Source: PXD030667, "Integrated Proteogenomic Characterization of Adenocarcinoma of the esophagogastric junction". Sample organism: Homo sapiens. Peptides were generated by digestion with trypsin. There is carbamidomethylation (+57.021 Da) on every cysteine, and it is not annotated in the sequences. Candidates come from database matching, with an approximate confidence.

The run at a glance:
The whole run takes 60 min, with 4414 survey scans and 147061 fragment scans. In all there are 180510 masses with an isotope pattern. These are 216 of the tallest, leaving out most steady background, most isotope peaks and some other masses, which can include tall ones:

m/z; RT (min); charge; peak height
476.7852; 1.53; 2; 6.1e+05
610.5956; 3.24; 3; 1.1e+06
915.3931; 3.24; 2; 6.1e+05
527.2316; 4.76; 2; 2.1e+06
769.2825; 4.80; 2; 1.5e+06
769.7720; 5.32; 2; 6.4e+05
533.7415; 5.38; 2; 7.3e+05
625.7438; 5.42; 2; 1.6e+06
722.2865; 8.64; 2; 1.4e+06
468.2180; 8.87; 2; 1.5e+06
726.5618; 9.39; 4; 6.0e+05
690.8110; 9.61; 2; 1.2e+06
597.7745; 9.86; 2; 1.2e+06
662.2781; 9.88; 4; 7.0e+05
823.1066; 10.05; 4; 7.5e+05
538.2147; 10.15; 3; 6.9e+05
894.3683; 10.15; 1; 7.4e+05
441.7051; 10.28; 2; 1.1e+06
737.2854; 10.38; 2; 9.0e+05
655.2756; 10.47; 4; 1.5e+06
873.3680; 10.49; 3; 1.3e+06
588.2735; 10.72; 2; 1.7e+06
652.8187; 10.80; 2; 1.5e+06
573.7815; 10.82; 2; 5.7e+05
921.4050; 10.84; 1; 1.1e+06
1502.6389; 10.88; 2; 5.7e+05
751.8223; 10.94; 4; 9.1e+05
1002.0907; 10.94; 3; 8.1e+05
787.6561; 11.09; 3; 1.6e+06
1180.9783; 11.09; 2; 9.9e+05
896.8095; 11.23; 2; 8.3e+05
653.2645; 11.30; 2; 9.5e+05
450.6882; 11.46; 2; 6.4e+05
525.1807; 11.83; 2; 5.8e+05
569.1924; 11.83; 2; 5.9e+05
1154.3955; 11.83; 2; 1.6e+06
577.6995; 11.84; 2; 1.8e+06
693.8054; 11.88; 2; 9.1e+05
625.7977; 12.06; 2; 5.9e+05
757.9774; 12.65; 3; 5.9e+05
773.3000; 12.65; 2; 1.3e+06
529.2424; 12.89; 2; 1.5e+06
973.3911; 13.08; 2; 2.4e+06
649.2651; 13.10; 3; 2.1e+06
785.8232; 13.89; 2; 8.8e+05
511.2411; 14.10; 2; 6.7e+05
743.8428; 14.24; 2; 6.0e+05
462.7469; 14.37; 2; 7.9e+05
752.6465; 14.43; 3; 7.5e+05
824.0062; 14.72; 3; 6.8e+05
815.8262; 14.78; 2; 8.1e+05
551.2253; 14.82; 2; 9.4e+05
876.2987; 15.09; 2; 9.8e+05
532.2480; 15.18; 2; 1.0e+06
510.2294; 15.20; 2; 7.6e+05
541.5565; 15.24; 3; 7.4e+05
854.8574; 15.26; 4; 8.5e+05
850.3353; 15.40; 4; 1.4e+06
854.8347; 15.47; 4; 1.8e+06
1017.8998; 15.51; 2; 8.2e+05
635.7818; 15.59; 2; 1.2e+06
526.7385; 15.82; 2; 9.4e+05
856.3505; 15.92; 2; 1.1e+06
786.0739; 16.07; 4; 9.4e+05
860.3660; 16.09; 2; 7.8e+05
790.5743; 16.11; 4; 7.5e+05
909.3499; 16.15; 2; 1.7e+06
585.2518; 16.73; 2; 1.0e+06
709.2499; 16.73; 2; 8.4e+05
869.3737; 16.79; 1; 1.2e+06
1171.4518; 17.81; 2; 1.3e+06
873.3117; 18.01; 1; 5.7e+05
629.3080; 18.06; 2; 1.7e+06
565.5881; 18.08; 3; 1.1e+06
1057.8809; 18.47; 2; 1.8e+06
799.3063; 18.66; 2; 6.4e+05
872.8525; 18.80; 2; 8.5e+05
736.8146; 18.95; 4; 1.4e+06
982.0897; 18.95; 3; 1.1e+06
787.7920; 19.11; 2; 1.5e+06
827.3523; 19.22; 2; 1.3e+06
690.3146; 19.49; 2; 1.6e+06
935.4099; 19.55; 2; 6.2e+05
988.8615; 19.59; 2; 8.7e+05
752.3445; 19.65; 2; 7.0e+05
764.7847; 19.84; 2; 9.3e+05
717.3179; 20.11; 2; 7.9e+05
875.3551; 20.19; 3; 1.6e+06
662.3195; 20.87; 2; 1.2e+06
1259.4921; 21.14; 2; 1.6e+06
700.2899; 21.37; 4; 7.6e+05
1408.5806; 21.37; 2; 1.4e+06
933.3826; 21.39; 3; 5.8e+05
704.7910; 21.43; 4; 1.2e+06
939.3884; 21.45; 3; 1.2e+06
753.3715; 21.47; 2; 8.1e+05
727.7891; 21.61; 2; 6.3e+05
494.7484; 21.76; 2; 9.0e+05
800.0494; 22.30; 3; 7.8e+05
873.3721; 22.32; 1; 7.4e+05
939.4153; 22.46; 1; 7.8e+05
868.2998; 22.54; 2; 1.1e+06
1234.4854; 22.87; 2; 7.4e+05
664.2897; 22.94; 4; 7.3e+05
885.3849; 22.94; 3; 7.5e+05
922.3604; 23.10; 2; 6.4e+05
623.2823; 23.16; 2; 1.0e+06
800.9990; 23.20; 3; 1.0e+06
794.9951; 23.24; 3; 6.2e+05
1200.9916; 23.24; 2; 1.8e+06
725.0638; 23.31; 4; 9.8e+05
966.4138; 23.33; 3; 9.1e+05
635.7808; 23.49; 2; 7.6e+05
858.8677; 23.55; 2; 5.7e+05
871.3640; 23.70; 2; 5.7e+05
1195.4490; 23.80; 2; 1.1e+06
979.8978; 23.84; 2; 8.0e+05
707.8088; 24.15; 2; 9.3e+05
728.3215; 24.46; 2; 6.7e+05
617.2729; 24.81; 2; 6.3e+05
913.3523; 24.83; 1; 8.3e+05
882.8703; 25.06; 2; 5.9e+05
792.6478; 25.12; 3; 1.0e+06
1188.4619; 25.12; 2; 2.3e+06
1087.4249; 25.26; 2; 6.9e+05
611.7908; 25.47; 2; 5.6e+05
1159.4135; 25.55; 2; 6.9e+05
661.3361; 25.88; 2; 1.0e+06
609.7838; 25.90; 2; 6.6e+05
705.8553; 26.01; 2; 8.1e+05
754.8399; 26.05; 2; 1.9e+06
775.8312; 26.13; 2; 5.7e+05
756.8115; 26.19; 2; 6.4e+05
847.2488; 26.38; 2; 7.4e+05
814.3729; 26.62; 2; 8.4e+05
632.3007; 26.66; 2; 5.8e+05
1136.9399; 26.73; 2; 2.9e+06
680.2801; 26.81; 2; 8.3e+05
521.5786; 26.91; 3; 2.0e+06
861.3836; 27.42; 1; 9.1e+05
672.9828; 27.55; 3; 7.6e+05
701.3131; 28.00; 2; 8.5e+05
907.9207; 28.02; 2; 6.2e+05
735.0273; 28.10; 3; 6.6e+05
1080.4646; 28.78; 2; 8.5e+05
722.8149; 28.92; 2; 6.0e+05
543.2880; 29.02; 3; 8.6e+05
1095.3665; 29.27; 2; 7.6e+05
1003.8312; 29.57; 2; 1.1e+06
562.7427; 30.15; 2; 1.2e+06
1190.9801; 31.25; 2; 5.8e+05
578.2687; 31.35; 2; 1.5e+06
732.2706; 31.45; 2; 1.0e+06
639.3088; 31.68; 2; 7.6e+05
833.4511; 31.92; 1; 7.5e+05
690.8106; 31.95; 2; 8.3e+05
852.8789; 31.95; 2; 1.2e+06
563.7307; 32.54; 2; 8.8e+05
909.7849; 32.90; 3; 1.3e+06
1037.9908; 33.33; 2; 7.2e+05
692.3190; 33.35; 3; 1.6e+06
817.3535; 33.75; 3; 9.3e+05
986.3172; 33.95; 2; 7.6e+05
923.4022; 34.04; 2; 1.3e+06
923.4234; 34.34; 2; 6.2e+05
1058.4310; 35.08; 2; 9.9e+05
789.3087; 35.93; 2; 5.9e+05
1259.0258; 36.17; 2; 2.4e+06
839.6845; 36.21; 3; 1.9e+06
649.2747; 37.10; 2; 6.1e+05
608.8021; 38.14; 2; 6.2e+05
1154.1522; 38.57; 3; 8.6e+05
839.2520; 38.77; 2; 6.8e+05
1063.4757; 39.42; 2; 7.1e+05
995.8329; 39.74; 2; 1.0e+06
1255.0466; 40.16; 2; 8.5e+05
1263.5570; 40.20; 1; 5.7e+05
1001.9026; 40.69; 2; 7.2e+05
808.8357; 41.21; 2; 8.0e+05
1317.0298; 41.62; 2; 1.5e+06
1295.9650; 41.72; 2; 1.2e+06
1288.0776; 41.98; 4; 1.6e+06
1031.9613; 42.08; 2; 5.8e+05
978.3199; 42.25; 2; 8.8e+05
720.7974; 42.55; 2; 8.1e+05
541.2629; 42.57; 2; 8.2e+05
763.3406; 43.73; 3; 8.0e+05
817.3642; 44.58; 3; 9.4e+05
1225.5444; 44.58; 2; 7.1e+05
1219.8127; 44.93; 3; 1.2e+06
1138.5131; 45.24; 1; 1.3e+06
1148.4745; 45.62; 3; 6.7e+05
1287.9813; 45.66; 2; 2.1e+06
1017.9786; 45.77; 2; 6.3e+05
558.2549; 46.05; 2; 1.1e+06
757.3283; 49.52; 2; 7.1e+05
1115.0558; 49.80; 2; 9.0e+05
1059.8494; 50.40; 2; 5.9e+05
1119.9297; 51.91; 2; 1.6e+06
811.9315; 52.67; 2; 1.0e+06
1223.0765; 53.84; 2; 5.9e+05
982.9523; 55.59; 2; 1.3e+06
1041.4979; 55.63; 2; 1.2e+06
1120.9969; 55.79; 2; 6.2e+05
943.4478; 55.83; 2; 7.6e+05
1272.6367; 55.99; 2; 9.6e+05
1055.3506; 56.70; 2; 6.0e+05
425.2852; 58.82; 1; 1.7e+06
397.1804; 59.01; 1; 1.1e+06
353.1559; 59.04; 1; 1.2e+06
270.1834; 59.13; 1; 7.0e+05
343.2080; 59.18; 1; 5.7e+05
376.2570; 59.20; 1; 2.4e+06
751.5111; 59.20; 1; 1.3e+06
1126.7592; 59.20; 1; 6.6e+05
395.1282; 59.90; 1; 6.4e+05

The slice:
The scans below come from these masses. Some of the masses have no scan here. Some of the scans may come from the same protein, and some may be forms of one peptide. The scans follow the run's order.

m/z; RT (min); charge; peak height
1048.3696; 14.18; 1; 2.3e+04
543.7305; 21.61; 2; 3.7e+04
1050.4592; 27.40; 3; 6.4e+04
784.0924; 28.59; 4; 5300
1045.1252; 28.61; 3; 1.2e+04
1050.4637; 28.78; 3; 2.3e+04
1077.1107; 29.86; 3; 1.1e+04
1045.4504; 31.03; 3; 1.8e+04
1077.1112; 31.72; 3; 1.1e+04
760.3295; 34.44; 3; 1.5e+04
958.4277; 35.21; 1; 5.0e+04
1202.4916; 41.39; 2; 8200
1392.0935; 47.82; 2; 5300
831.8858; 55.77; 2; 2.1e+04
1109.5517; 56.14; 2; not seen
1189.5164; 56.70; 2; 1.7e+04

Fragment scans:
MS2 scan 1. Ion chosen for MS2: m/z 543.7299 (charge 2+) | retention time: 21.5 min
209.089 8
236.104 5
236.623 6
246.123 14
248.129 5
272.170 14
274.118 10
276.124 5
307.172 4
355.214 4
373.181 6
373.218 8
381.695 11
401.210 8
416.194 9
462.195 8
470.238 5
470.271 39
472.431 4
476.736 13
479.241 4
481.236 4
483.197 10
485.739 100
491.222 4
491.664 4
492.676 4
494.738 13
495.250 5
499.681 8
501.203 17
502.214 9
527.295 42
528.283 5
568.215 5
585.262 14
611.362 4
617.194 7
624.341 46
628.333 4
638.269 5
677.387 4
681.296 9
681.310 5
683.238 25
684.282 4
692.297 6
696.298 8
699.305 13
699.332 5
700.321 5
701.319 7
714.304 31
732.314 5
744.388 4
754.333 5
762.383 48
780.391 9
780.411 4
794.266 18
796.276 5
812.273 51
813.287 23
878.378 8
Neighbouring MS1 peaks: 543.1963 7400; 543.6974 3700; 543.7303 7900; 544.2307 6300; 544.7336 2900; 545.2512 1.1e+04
Peak identities: y6 (624.34); y5 (527.30); y4 (470.27); y2 (272.17); parent-H3PO4++ (494.74); y8-H3PO4 (780.39); y8 (878.38); b5-H3PO4 (462.20); b2 (209.09); y3 (373.22); b6 (617.19); y3-H2O (355.21)
First choice: [-17.0265]-QPSS[+79.9663]PGPTPR
Posterior probability: 0.80
Runners-up: [-17.0265]-QPS[+79.9663]SPGPTPR, probability 0.15
Localization is not certain.

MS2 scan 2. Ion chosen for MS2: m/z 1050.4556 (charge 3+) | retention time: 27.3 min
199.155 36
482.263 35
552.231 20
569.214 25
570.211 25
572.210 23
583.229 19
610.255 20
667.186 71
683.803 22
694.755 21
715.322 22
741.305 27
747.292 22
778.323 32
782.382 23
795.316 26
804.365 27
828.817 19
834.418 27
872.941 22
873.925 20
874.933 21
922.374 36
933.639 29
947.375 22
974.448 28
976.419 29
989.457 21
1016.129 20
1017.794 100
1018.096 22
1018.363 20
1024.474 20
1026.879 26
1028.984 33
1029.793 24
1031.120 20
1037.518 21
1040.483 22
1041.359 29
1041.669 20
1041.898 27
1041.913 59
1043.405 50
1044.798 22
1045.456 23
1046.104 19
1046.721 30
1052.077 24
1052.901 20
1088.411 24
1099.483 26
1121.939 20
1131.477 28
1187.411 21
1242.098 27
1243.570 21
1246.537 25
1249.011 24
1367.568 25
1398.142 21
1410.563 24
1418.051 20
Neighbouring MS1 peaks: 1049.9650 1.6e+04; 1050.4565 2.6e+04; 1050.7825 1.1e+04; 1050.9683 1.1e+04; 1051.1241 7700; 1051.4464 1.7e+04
Peak identities: parent-H3PO4+++ (1017.79); b6 (667.19); internal PSTPV (482.26); y26++ (1242.10); y7 (834.42); b17++ (795.32); y12-NH3 (1246.54); b6-H3PO4 (569.21); y17++ (872.94); parent-NH3+++ (1044.80); b15-NH3++ (694.76); y4 (552.23)
First choice: S[+79.9663]HMSGSPGPGGSNTAPSTPVIGGSDKPGM[+15.9949]EEK
Posterior probability: 0.50

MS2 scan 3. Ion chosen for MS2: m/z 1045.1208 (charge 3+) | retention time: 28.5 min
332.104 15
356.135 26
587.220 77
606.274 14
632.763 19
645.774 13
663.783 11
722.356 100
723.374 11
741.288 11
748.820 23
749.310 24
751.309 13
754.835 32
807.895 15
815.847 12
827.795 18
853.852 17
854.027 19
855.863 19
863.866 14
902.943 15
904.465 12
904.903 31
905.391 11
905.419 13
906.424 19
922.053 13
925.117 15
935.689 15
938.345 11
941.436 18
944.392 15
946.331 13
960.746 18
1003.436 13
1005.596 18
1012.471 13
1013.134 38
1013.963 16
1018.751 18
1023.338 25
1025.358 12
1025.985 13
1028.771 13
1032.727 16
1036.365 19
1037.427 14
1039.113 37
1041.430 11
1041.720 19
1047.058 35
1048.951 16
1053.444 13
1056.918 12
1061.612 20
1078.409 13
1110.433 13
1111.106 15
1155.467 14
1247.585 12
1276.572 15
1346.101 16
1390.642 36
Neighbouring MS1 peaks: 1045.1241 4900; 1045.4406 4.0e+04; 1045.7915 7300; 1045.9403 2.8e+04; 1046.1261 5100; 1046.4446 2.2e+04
Peak identities: y14++ (722.36); b6 (587.22); parent-H2O+++ (1039.11); y17++ (904.90); b3 (356.14); y28++ (1346.10); y9-NH3 (1003.44); y12 (1247.59); b8 (741.29)
First choice: SHMSGSPGPGGSNTAPST[+79.9663]PVIGGSDKPGMEEK
Posterior probability: 0.35
Runners-up: SHMSGSPGPGGSNTAPS[+79.9663]TPVIGGSDKPGMEEK, probability 0.20
Localization is not certain.

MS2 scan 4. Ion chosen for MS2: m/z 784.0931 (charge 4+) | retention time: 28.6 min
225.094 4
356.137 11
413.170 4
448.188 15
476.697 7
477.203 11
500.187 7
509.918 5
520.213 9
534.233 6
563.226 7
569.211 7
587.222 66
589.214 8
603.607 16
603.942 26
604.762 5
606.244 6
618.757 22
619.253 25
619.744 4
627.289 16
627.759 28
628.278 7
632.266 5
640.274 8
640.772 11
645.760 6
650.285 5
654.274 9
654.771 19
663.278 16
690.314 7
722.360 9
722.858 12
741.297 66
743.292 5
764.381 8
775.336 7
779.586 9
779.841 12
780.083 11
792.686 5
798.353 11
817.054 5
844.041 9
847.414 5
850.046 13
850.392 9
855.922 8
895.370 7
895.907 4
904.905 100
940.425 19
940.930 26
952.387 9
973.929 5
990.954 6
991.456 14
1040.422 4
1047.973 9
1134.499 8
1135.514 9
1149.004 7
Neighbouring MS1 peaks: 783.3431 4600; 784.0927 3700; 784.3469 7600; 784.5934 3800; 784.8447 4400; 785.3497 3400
Peak identities: y17++ (904.91); b6 (587.22); b8 (741.30); b14++ (627.76); y18++ isotope (940.93); y17+++ isotope (603.94); b14-NH3++ (619.25); b14-H2O++ (618.76); y18++ (940.43); b15-NH3++ (654.77); y17+++ (603.61); y18+++ (627.29); b15++ (663.28); b10++ (448.19); y19++ isotope (991.46); y14++ isotope (722.86); parent-NH3++++ (779.84); y24+++ (798.35); b3 (356.14); y20++ (1047.97); b11 (952.39); y14++ (722.36); parent-H2O++++ (779.59); b12++ (520.21); b15-H2O++ (654.27); y11 (1134.50); y17-H3PO4++ (855.92); b11++ (476.70); b10 (895.37); b6-H2O (569.21); y6 (690.31); b5 (500.19); y19++ (990.95); b2 (225.09); y17-H2O++ (895.91)
First choice: SHMSGSPGPGGSNTAPST[+79.9663]PVIGGSDKPGMEEK
Posterior probability: 0.65
Runners-up: SHMSGSPGPGGSNTAPS[+79.9663]TPVIGGSDKPGMEEK, probability 0.20
Localization is not certain.

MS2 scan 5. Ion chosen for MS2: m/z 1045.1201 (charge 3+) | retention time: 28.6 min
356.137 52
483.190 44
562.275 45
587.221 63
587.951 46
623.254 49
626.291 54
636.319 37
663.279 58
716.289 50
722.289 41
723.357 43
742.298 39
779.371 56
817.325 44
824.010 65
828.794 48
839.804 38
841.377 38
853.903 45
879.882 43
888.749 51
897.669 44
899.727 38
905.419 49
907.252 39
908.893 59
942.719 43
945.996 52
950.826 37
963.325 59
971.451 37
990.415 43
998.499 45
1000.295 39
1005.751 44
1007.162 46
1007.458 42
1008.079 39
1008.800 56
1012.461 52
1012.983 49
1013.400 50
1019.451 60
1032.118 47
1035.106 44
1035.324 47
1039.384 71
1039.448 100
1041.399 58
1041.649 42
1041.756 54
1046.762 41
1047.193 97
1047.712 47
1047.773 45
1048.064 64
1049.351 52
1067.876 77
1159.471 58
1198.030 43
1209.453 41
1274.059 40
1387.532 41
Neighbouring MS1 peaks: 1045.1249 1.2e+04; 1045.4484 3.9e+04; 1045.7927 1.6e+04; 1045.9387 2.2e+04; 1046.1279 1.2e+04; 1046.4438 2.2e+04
Peak identities: parent-NH3+++ (1039.45); b6 (587.22); b15++ (663.28); parent-H3PO4+++ (1012.46); b3 (356.14); y26++ (1274.06)
First choice: SHMSGSPGPGGSNTAPSTPVIGGS[+79.9663]DKPGMEEK
Posterior probability: 0.35
Runners-up: SHMSGSPGPGGSNTAPST[+79.9663]PVIGGSDKPGMEEK, probability 0.10; SHMSGSPGPGGSNTAPS[+79.9663]TPVIGGSDKPGMEEK, probability 0.10
Localization is not certain.

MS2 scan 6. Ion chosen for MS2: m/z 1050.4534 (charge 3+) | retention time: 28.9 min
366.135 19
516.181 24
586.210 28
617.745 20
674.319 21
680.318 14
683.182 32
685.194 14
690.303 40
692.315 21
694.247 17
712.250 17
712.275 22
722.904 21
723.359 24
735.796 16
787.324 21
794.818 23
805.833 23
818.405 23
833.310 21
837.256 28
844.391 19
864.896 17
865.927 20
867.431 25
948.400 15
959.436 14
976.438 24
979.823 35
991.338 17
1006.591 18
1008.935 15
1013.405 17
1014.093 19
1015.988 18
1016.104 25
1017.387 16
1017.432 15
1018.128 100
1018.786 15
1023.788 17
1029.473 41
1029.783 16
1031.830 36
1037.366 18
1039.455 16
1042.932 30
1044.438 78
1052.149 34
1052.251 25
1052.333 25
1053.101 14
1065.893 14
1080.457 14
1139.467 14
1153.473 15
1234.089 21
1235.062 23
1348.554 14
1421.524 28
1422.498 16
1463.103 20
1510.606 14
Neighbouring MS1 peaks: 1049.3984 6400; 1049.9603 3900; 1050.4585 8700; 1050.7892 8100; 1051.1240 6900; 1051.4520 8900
Peak identities: parent-H2O+++ (1044.44); y6 (690.30); b6 (683.18); b8 (837.26); b15 (1421.52); y7 (818.41); y26++ (1234.09); b10 (991.34); b21-H3PO4++ (959.44)
First choice: S[+79.9663]HM[+15.9949]SGSPGPGGSNTAPSTPVIGGSDKPGMEEK
Posterior probability: 0.25
Runners-up: SHM[+15.9949]SGS[+79.9663]PGPGGSNTAPSTPVIGGSDKPGMEEK, probability 0.25; SHM[+15.9949]S[+79.9663]GSPGPGGSNTAPSTPVIGGSDKPGMEEK, probability 0.10
Localization is not certain.

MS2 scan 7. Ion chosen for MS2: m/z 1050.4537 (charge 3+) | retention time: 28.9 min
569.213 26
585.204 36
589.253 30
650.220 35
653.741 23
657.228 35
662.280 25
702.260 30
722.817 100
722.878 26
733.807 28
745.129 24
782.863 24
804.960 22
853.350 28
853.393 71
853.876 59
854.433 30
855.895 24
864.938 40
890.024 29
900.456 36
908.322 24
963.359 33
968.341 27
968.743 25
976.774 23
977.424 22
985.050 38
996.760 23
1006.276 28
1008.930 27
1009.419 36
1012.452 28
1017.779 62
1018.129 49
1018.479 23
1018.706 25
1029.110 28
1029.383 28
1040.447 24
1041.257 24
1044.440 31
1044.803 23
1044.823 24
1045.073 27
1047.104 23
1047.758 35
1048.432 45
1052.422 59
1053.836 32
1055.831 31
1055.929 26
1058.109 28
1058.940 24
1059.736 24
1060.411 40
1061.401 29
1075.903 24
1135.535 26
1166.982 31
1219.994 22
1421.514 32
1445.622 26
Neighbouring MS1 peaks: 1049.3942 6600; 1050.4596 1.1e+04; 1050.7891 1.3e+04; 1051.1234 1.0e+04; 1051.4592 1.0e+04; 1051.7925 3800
Peak identities: parent-H3PO4+++ (1017.78); y17++ (864.94); y18++ (900.46); b6-H3PO4 (585.20); b15 (1421.51); parent-H2O+++ (1044.44); b15-H2O++ (702.26); b19-H3PO4++ (853.35); b15-H3PO4++ (662.28)
First choice: S[+79.9663]HM[+15.9949]SGSPGPGGSNTAPSTPVIGGSDKPGMEEK
Posterior probability: 0.45
Runners-up: SHM[+15.9949]SGS[+79.9663]PGPGGSNTAPSTPVIGGSDKPGMEEK, probability 0.10
Localization is not certain.

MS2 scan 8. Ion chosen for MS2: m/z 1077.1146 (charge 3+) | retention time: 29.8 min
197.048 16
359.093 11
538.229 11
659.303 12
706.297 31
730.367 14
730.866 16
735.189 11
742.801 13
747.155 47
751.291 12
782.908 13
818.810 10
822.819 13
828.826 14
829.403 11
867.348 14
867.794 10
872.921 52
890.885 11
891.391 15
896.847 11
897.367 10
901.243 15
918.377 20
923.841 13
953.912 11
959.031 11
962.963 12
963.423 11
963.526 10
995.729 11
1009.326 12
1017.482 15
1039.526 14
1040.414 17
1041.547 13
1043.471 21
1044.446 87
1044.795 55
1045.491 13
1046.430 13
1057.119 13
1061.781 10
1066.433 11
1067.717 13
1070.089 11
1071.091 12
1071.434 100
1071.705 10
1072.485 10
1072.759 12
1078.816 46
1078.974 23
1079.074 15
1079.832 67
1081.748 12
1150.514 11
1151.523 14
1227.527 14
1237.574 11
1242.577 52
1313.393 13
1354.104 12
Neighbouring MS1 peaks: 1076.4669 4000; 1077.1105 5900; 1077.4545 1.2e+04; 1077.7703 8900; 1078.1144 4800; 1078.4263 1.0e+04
Peak identities: parent-NH3+++ (1071.43); parent-H3PO4+++ (1044.45); y17++ (872.92); b6 (747.16); y6 (706.30); b21++ (1040.41); y14++ isotope (730.87); b8 (901.24); y14++ (730.37); y11 isotope (1151.52); b13 (1313.39); y28++ (1354.10); parent-H2O+++ (1071.09); y11 (1150.51)
First choice: S[+79.9663]HMSGS[+79.9663]PGPGGSNTAPSTPVIGGSDKPGM[+15.9949]EEK
Posterior probability: 0.60
Runners-up: S[+79.9663]HMS[+79.9663]GSPGPGGSNTAPSTPVIGGSDKPGM[+15.9949]EEK, probability 0.20
Localization is not certain.

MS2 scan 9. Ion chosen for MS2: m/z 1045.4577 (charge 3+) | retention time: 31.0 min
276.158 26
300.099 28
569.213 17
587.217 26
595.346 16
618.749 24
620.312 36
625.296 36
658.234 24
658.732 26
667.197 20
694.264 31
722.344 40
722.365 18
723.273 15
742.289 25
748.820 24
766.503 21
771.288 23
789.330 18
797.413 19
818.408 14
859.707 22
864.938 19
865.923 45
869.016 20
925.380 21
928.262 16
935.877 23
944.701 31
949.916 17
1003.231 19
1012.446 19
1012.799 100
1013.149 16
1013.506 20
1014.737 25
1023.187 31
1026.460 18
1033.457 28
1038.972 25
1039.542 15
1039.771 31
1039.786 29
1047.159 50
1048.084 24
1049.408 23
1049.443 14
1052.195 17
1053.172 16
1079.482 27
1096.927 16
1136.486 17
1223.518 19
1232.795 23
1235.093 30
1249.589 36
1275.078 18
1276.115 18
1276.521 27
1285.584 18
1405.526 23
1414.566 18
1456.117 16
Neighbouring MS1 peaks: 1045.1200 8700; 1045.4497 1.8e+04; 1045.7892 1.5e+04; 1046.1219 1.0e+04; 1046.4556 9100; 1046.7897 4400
Peak identities: b15-H2O++ (694.26); y2 (276.16); b14-H2O++ (658.73); b14-H3PO4++ (618.75); b15 (1405.53); b6 (667.20); y17++ (864.94); y14++ (722.37); b6-H3PO4 (569.21); y7 (818.41)
First choice: S[+79.9663]HMSGSPGPGGSNTAPSTPVIGGSDKPGMEEK via the M+1 peak
Posterior probability: 0.45

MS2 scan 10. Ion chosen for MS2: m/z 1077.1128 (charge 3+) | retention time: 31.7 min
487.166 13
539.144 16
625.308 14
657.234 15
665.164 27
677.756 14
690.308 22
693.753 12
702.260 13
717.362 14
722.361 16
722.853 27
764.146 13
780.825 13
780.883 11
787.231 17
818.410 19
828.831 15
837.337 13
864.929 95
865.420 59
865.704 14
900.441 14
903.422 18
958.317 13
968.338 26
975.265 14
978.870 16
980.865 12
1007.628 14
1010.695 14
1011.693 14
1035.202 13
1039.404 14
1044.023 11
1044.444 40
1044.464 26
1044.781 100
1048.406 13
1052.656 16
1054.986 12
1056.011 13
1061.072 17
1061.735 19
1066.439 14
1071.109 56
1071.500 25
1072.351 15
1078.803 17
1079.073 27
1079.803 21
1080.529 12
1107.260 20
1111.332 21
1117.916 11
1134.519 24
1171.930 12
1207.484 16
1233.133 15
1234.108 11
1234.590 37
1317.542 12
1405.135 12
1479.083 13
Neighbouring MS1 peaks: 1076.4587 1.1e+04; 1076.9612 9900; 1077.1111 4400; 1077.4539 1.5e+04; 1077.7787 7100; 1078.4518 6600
Peak identities: parent-H3PO4+++ isotope (1044.78); y17++ (864.93); parent-H2O+++ (1071.11); parent-H3PO4+++ (1044.44); b6-H3PO4 (665.16); y22-NH3++ (1071.50); y11 (1134.52); y6 (690.31); y7 (818.41); y14++ (722.36); y18++ (900.44); b21-H2O++ (1039.40); b10-H3PO4++ (487.17); b21++ (1048.41); b15-H3PO4++ (702.26); y26++ (1234.11)
First choice: S[+79.9663]HM[+15.9949]SGS[+79.9663]PGPGGSNTAPSTPVIGGSDKPGMEEK
Posterior probability: 0.60
Runners-up: S[+79.9663]HM[+15.9949]S[+79.9663]GSPGPGGSNTAPSTPVIGGSDKPGMEEK, probability 0.15; SHM[+15.9949]S[+79.9663]GS[+79.9663]PGPGGSNTAPSTPVIGGSDKPGMEEK, probability 0.10
Localization is not certain.

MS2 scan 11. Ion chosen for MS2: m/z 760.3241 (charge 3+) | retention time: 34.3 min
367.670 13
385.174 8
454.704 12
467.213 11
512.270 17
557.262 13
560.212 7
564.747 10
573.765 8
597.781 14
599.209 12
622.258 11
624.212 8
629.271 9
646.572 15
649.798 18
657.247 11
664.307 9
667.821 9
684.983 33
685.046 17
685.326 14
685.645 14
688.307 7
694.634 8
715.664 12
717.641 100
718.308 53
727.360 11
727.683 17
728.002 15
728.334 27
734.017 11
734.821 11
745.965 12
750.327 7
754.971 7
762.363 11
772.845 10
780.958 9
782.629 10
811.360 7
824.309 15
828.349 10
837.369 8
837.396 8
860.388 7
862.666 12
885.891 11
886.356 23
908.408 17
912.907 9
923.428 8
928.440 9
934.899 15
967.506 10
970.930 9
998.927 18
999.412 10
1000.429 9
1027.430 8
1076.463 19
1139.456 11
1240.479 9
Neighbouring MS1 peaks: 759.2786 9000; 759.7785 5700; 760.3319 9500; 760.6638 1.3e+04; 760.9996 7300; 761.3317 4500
Peak identities: y19+++ (717.64); y17++ (998.93); y8 (908.41); parent-H3PO4+++ (727.68); y8++ (454.70); b14++ (734.82); y18++ (1027.43); y7 (811.36)
First choice: GAPGPRPPS[+79.9663]PFDDPADDPEHK
Posterior probability: 0.35

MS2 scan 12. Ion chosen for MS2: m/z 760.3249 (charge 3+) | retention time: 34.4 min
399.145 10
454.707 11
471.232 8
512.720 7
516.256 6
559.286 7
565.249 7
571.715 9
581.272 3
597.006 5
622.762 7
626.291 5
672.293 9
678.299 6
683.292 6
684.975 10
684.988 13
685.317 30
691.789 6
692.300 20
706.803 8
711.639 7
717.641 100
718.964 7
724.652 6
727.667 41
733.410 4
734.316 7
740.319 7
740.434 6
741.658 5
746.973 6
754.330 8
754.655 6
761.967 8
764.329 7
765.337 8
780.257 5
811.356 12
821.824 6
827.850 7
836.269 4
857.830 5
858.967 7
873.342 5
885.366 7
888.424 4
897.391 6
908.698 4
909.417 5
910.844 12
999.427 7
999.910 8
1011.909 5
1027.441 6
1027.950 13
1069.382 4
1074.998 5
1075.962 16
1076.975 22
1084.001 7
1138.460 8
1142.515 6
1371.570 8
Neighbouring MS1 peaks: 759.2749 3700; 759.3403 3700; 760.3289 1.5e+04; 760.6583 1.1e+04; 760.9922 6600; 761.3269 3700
Peak identities: y19+++ (717.64); parent-H3PO4+++ (727.67); y19++ (1075.96); y18++ isotope (1027.95); y7 (811.36); y8++ (454.71); b13 (1371.57); parent-H2O+++ (754.33); y10 (1138.46); y6 (740.32); b16++ (827.85); b17++ (885.37); y18++ (1027.44); y12++ (691.79); parent-NH3+++ (754.66); b9 (897.39)
First choice: GAPGPRPPS[+79.9663]PFDDPADDPEHK
Posterior probability: 0.80

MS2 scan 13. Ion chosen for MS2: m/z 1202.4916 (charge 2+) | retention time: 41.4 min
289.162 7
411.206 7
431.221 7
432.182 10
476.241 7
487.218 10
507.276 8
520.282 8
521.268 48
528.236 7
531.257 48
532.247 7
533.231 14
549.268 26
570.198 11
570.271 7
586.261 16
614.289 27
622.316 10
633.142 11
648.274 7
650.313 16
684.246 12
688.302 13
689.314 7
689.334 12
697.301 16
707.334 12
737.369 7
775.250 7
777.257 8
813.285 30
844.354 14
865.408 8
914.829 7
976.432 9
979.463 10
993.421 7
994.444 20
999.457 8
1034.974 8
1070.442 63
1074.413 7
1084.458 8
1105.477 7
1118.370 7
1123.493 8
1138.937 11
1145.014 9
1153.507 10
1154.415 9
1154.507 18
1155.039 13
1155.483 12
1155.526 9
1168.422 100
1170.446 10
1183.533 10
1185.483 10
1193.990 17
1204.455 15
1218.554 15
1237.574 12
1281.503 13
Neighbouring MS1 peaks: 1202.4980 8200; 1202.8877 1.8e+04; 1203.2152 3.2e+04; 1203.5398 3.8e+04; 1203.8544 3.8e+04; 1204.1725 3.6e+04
Peak identities: y12 (1168.42); y12-H3PO4 (1070.44); b6-H2O (531.26); a6 (521.27); y9 (813.29); b6 (549.27); b11 (994.44); parent-NH3++ (1193.99); b7 (650.31); y8-H3PO4 (586.26); b13-H2O (1218.55); y10-H3PO4 (844.35); y13 (1281.50); b8-H2O (689.33); y8 (684.25); b8 (707.33); y6 (570.20); y13-H3PO4 (1183.53); a7 (622.32); parent-H3PO4++ (1153.51); b5-H2O (432.18); b11-H2O (976.43); b12 (1123.49); b10 (865.41); b12-H2O (1105.48); y3 (289.16)
First choice: GSGFTVTGGTEELPEEEGGGGS[+79.9663]GGR
Posterior probability: 0.99

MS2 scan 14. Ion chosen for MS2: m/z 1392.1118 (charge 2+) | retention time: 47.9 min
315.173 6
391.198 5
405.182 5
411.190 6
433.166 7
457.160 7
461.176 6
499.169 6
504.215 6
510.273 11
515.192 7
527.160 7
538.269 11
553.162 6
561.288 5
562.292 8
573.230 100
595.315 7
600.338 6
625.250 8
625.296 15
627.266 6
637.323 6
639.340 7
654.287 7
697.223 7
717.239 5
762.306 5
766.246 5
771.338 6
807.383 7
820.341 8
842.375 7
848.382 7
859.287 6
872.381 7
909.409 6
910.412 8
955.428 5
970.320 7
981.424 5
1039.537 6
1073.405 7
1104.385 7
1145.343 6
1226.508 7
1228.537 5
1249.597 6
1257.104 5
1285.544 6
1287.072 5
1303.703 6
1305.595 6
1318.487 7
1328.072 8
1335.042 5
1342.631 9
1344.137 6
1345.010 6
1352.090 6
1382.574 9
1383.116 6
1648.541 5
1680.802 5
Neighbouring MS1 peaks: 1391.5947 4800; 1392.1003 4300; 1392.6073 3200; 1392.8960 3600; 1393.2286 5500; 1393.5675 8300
Peak identities: y5 (625.30); y4 (510.27); y12 (1382.57); parent-H3PO4++ (1342.63); y24++ (1305.60); b11 (1039.54); y11 (1285.54); parent-NH3++ (1383.12)
First choice: GDLAFGAPGPRPPS[+79.9663]PFDDPADDPEHK via the M+1 peak
Posterior probability: 0.60

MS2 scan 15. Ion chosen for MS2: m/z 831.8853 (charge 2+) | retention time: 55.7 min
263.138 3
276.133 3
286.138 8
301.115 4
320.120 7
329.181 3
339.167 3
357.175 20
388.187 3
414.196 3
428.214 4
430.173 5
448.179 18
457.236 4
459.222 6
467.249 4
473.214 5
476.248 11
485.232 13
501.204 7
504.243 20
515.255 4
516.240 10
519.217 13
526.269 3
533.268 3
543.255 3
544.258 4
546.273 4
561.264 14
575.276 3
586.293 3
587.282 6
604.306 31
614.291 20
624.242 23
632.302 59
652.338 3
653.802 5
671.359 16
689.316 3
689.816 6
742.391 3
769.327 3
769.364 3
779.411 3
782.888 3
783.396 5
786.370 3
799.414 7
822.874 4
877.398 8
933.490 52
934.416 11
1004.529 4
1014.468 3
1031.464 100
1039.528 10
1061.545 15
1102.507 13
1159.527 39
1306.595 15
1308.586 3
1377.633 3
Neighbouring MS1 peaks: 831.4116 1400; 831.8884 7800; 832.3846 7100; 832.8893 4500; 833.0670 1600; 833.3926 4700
Peak identities: y9 (1031.46); b7 (632.30); y9-H3PO4 (933.49); y11 (1159.53); a7 (604.31); y5 (624.24); b7-H2O (614.29); b5 (504.24); b4 (357.18); y11-H3PO4 (1061.55); y12 (1306.60); b6 (561.26); y10 (1102.51); y8 (934.42); a5 (476.25); y9++ (516.24); b11 (1039.53); y7 (877.40); b3 (286.14); y12++ (653.80); parent-H3PO4++ isotope (783.40); y10-H3PO4 (1004.53); y9-H3PO4++ (467.25); parent-H2O++ (822.87); internal AFG (276.13); b9 (786.37); a4 (329.18); parent-H3PO4++ (782.89); a6 (533.27); y13 (1377.63); y13++ (689.32); y2 (263.14); y7-H3PO4 (779.41); b4-H2O (339.17); b6-H2O (543.26); y5-H3PO4 (526.27)
First choice: GDLAFGAPGPRPPS[+79.9663]PF
Posterior probability: 0.99

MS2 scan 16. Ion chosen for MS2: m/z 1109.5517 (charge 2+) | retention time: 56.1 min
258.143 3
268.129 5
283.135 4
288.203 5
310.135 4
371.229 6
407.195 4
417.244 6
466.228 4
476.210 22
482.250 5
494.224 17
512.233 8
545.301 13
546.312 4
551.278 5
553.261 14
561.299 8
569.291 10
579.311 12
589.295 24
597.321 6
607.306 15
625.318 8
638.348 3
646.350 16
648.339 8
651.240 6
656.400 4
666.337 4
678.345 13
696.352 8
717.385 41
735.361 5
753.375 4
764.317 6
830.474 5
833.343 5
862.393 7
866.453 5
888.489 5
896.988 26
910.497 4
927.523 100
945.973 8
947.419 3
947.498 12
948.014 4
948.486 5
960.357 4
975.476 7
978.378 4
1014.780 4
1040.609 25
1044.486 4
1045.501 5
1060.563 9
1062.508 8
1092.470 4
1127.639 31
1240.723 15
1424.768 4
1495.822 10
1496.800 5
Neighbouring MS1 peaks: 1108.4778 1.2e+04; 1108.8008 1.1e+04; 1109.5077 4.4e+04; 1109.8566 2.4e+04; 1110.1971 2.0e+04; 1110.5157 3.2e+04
Peak identities: y8 (927.52); y6 (717.39); y10 (1127.64); y17-H3PO4++ (896.99); y9 (1040.61); b5-H2O (494.22); y5 (646.35); b6-H2O (607.31); y11 (1240.72); b7-H2O (678.35); y4 (545.30); y14-H3PO4 (1495.82); parent-H3PO4++ (1060.56); b5 (512.23); b7 (696.35); b6 (625.32); y17++ (945.97); internal PSIAS[+79.9663]D (651.24); y3 (417.24); a6 (597.32); y7 (830.47); y2 (288.20); b9 (978.38); b4-H2O (407.20); b3-H2O (310.14); y8-NH3 (910.50); b9-H2O (960.36); y13-H3PO4 (1424.77)
First choice: EPTPSIAS[+79.9663]DISLPIATQELR
Posterior probability: 0.99

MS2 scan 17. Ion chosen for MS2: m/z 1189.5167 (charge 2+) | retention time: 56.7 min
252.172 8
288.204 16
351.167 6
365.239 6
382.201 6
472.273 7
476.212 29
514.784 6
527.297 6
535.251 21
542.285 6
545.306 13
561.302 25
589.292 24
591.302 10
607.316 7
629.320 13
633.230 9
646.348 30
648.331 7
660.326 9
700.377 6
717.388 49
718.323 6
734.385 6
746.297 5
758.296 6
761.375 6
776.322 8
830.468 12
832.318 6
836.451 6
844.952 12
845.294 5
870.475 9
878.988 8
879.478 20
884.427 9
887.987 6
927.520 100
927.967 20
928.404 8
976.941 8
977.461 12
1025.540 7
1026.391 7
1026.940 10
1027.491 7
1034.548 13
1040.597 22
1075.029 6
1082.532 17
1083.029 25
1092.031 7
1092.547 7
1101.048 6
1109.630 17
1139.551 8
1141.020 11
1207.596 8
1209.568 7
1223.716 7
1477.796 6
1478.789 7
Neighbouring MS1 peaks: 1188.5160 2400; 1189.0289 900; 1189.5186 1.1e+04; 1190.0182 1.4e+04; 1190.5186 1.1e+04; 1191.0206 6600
Against scan 16, the neutral mass is about 159.93 Da heavier. Shared peaks include scan 16's y2, y4, y5, y6, y7, y8 and y9.
Peak identities: y8 (927.52); y6 (717.39); y5 (646.35); y9 (1040.60); y10-H3PO4 (1109.63); y2 (288.20); y4 (545.31); y5-NH3 (629.32); y7 (830.47); b7 (776.32); y17-H3PO4++ (976.94); y10 (1207.60); b6-H3PO4 (607.32); y18-H3PO4++ (1027.49); b7-H2O (758.30); y4-H2O (527.30)
First choice: EPTPS[+79.9663]IAS[+79.9663]DIS[+79.9663]LPIATQELR
Posterior probability: 0.50
Runners-up: EPT[+79.9663]PSIAS[+79.9663]DIS[+79.9663]LPIATQELR, probability 0.35
Localization is not certain.

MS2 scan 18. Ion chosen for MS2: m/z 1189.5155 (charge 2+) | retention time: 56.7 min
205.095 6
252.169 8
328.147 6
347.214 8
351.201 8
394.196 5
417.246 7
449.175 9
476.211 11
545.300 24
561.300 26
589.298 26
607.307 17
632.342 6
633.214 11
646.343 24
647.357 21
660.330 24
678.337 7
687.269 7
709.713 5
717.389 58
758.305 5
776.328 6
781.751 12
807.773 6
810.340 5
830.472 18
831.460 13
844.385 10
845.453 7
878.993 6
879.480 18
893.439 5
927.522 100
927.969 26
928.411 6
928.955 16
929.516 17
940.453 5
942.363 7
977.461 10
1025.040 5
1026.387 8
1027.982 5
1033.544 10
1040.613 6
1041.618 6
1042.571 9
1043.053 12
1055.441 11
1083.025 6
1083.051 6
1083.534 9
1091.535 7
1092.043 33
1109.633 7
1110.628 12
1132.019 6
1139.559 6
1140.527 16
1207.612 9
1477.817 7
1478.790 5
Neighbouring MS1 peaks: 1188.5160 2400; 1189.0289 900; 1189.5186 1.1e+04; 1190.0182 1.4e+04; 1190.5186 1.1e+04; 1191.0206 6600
Relative to scan 16, the neutral mass is about 159.93 Da heavier. Shared peaks include scan 16's y3, y4, y5, y6, y7, y8 and y9.
Peak identities: y8 (927.52); y6 (717.39); y4 (545.30); y5 (646.34); y7 (830.47); b6-H3PO4 (607.31); parent-H3PO4++ (1140.53); y10 (1207.61); y3 (417.25); b7-H3PO4 (678.34); y10-H3PO4 (1109.63); b6-H2O (687.27); y9 isotope (1041.62); b7 (776.33); y9 (1040.61); b3 (328.15); b7-H2O (758.31)
First choice: EPTPS[+79.9663]IAS[+79.9663]DIS[+79.9663]LPIATQELR
Posterior probability: 0.70
Runners-up: EPT[+79.9663]PSIAS[+79.9663]DIS[+79.9663]LPIATQELR, probability 0.25
Localization is not certain.

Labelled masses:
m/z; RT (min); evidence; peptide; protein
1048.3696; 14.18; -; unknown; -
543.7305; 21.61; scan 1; [-17.0265]-QPSS[+79.9663]PGPTPR (site uncertain); SNTA1
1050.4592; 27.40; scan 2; S[+79.9663]HMSGSPGPGGSNTAPSTPVIGGSDKPGM[+15.9949]EEK (uncertain); ESYT2, if the peptide is right
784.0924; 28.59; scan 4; SHMSGSPGPGGSNTAPST[+79.9663]PVIGGSDKPGMEEK (site uncertain); ESYT2
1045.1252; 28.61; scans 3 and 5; SHMSGSPGPGGSNTAPST[+79.9663]PVIGGSDKPGMEEK (only a guess); ESYT2, if the peptide is right
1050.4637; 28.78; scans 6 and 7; S[+79.9663]HM[+15.9949]SGSPGPGGSNTAPSTPVIGGSDKPGMEEK (only a guess); ESYT2, if the peptide is right
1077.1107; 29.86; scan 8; S[+79.9663]HMSGS[+79.9663]PGPGGSNTAPSTPVIGGSDKPGM[+15.9949]EEK (site uncertain); ESYT2
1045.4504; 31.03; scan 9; S[+79.9663]HMSGSPGPGGSNTAPSTPVIGGSDKPGMEEK via the M+1 peak (only a guess); ESYT2, if the peptide is right
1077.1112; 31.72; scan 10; S[+79.9663]HM[+15.9949]SGS[+79.9663]PGPGGSNTAPSTPVIGGSDKPGMEEK (site uncertain); ESYT2
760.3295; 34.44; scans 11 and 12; GAPGPRPPS[+79.9663]PFDDPADDPEHK (uncertain); MED12, if the peptide is right
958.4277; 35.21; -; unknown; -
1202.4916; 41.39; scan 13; GSGFTVTGGTEELPEEEGGGGS[+79.9663]GGR; MED12
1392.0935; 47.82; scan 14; GDLAFGAPGPRPPS[+79.9663]PFDDPADDPEHK via the M+1 peak (uncertain); MED12, if the peptide is right
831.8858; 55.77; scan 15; GDLAFGAPGPRPPS[+79.9663]PF; MED12
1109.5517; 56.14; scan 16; EPTPSIAS[+79.9663]DISLPIATQELR; ESYT2
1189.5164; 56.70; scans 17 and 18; EPTPS[+79.9663]IAS[+79.9663]DIS[+79.9663]LPIATQELR (site uncertain); ESYT2

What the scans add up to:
- Scans 4, 8, 10, 16, 17 and 18: 2 peptides of Extended synaptotagmin-2 (ESYT2, A0FGR8). These scans cover residues 688-719 and 751-770 of its 921 residues. Scans 2, 3, 5, 6, 7 and 9 may belong here too.
- Scans 13 and 15: 2 peptides of Mediator of RNA polymerase II transcription subunit 12 (MED12, Q93074). These scans cover residues 622-637 and 1237-1261 of its 2177 residues. Scans 11, 12 and 14 may belong here too.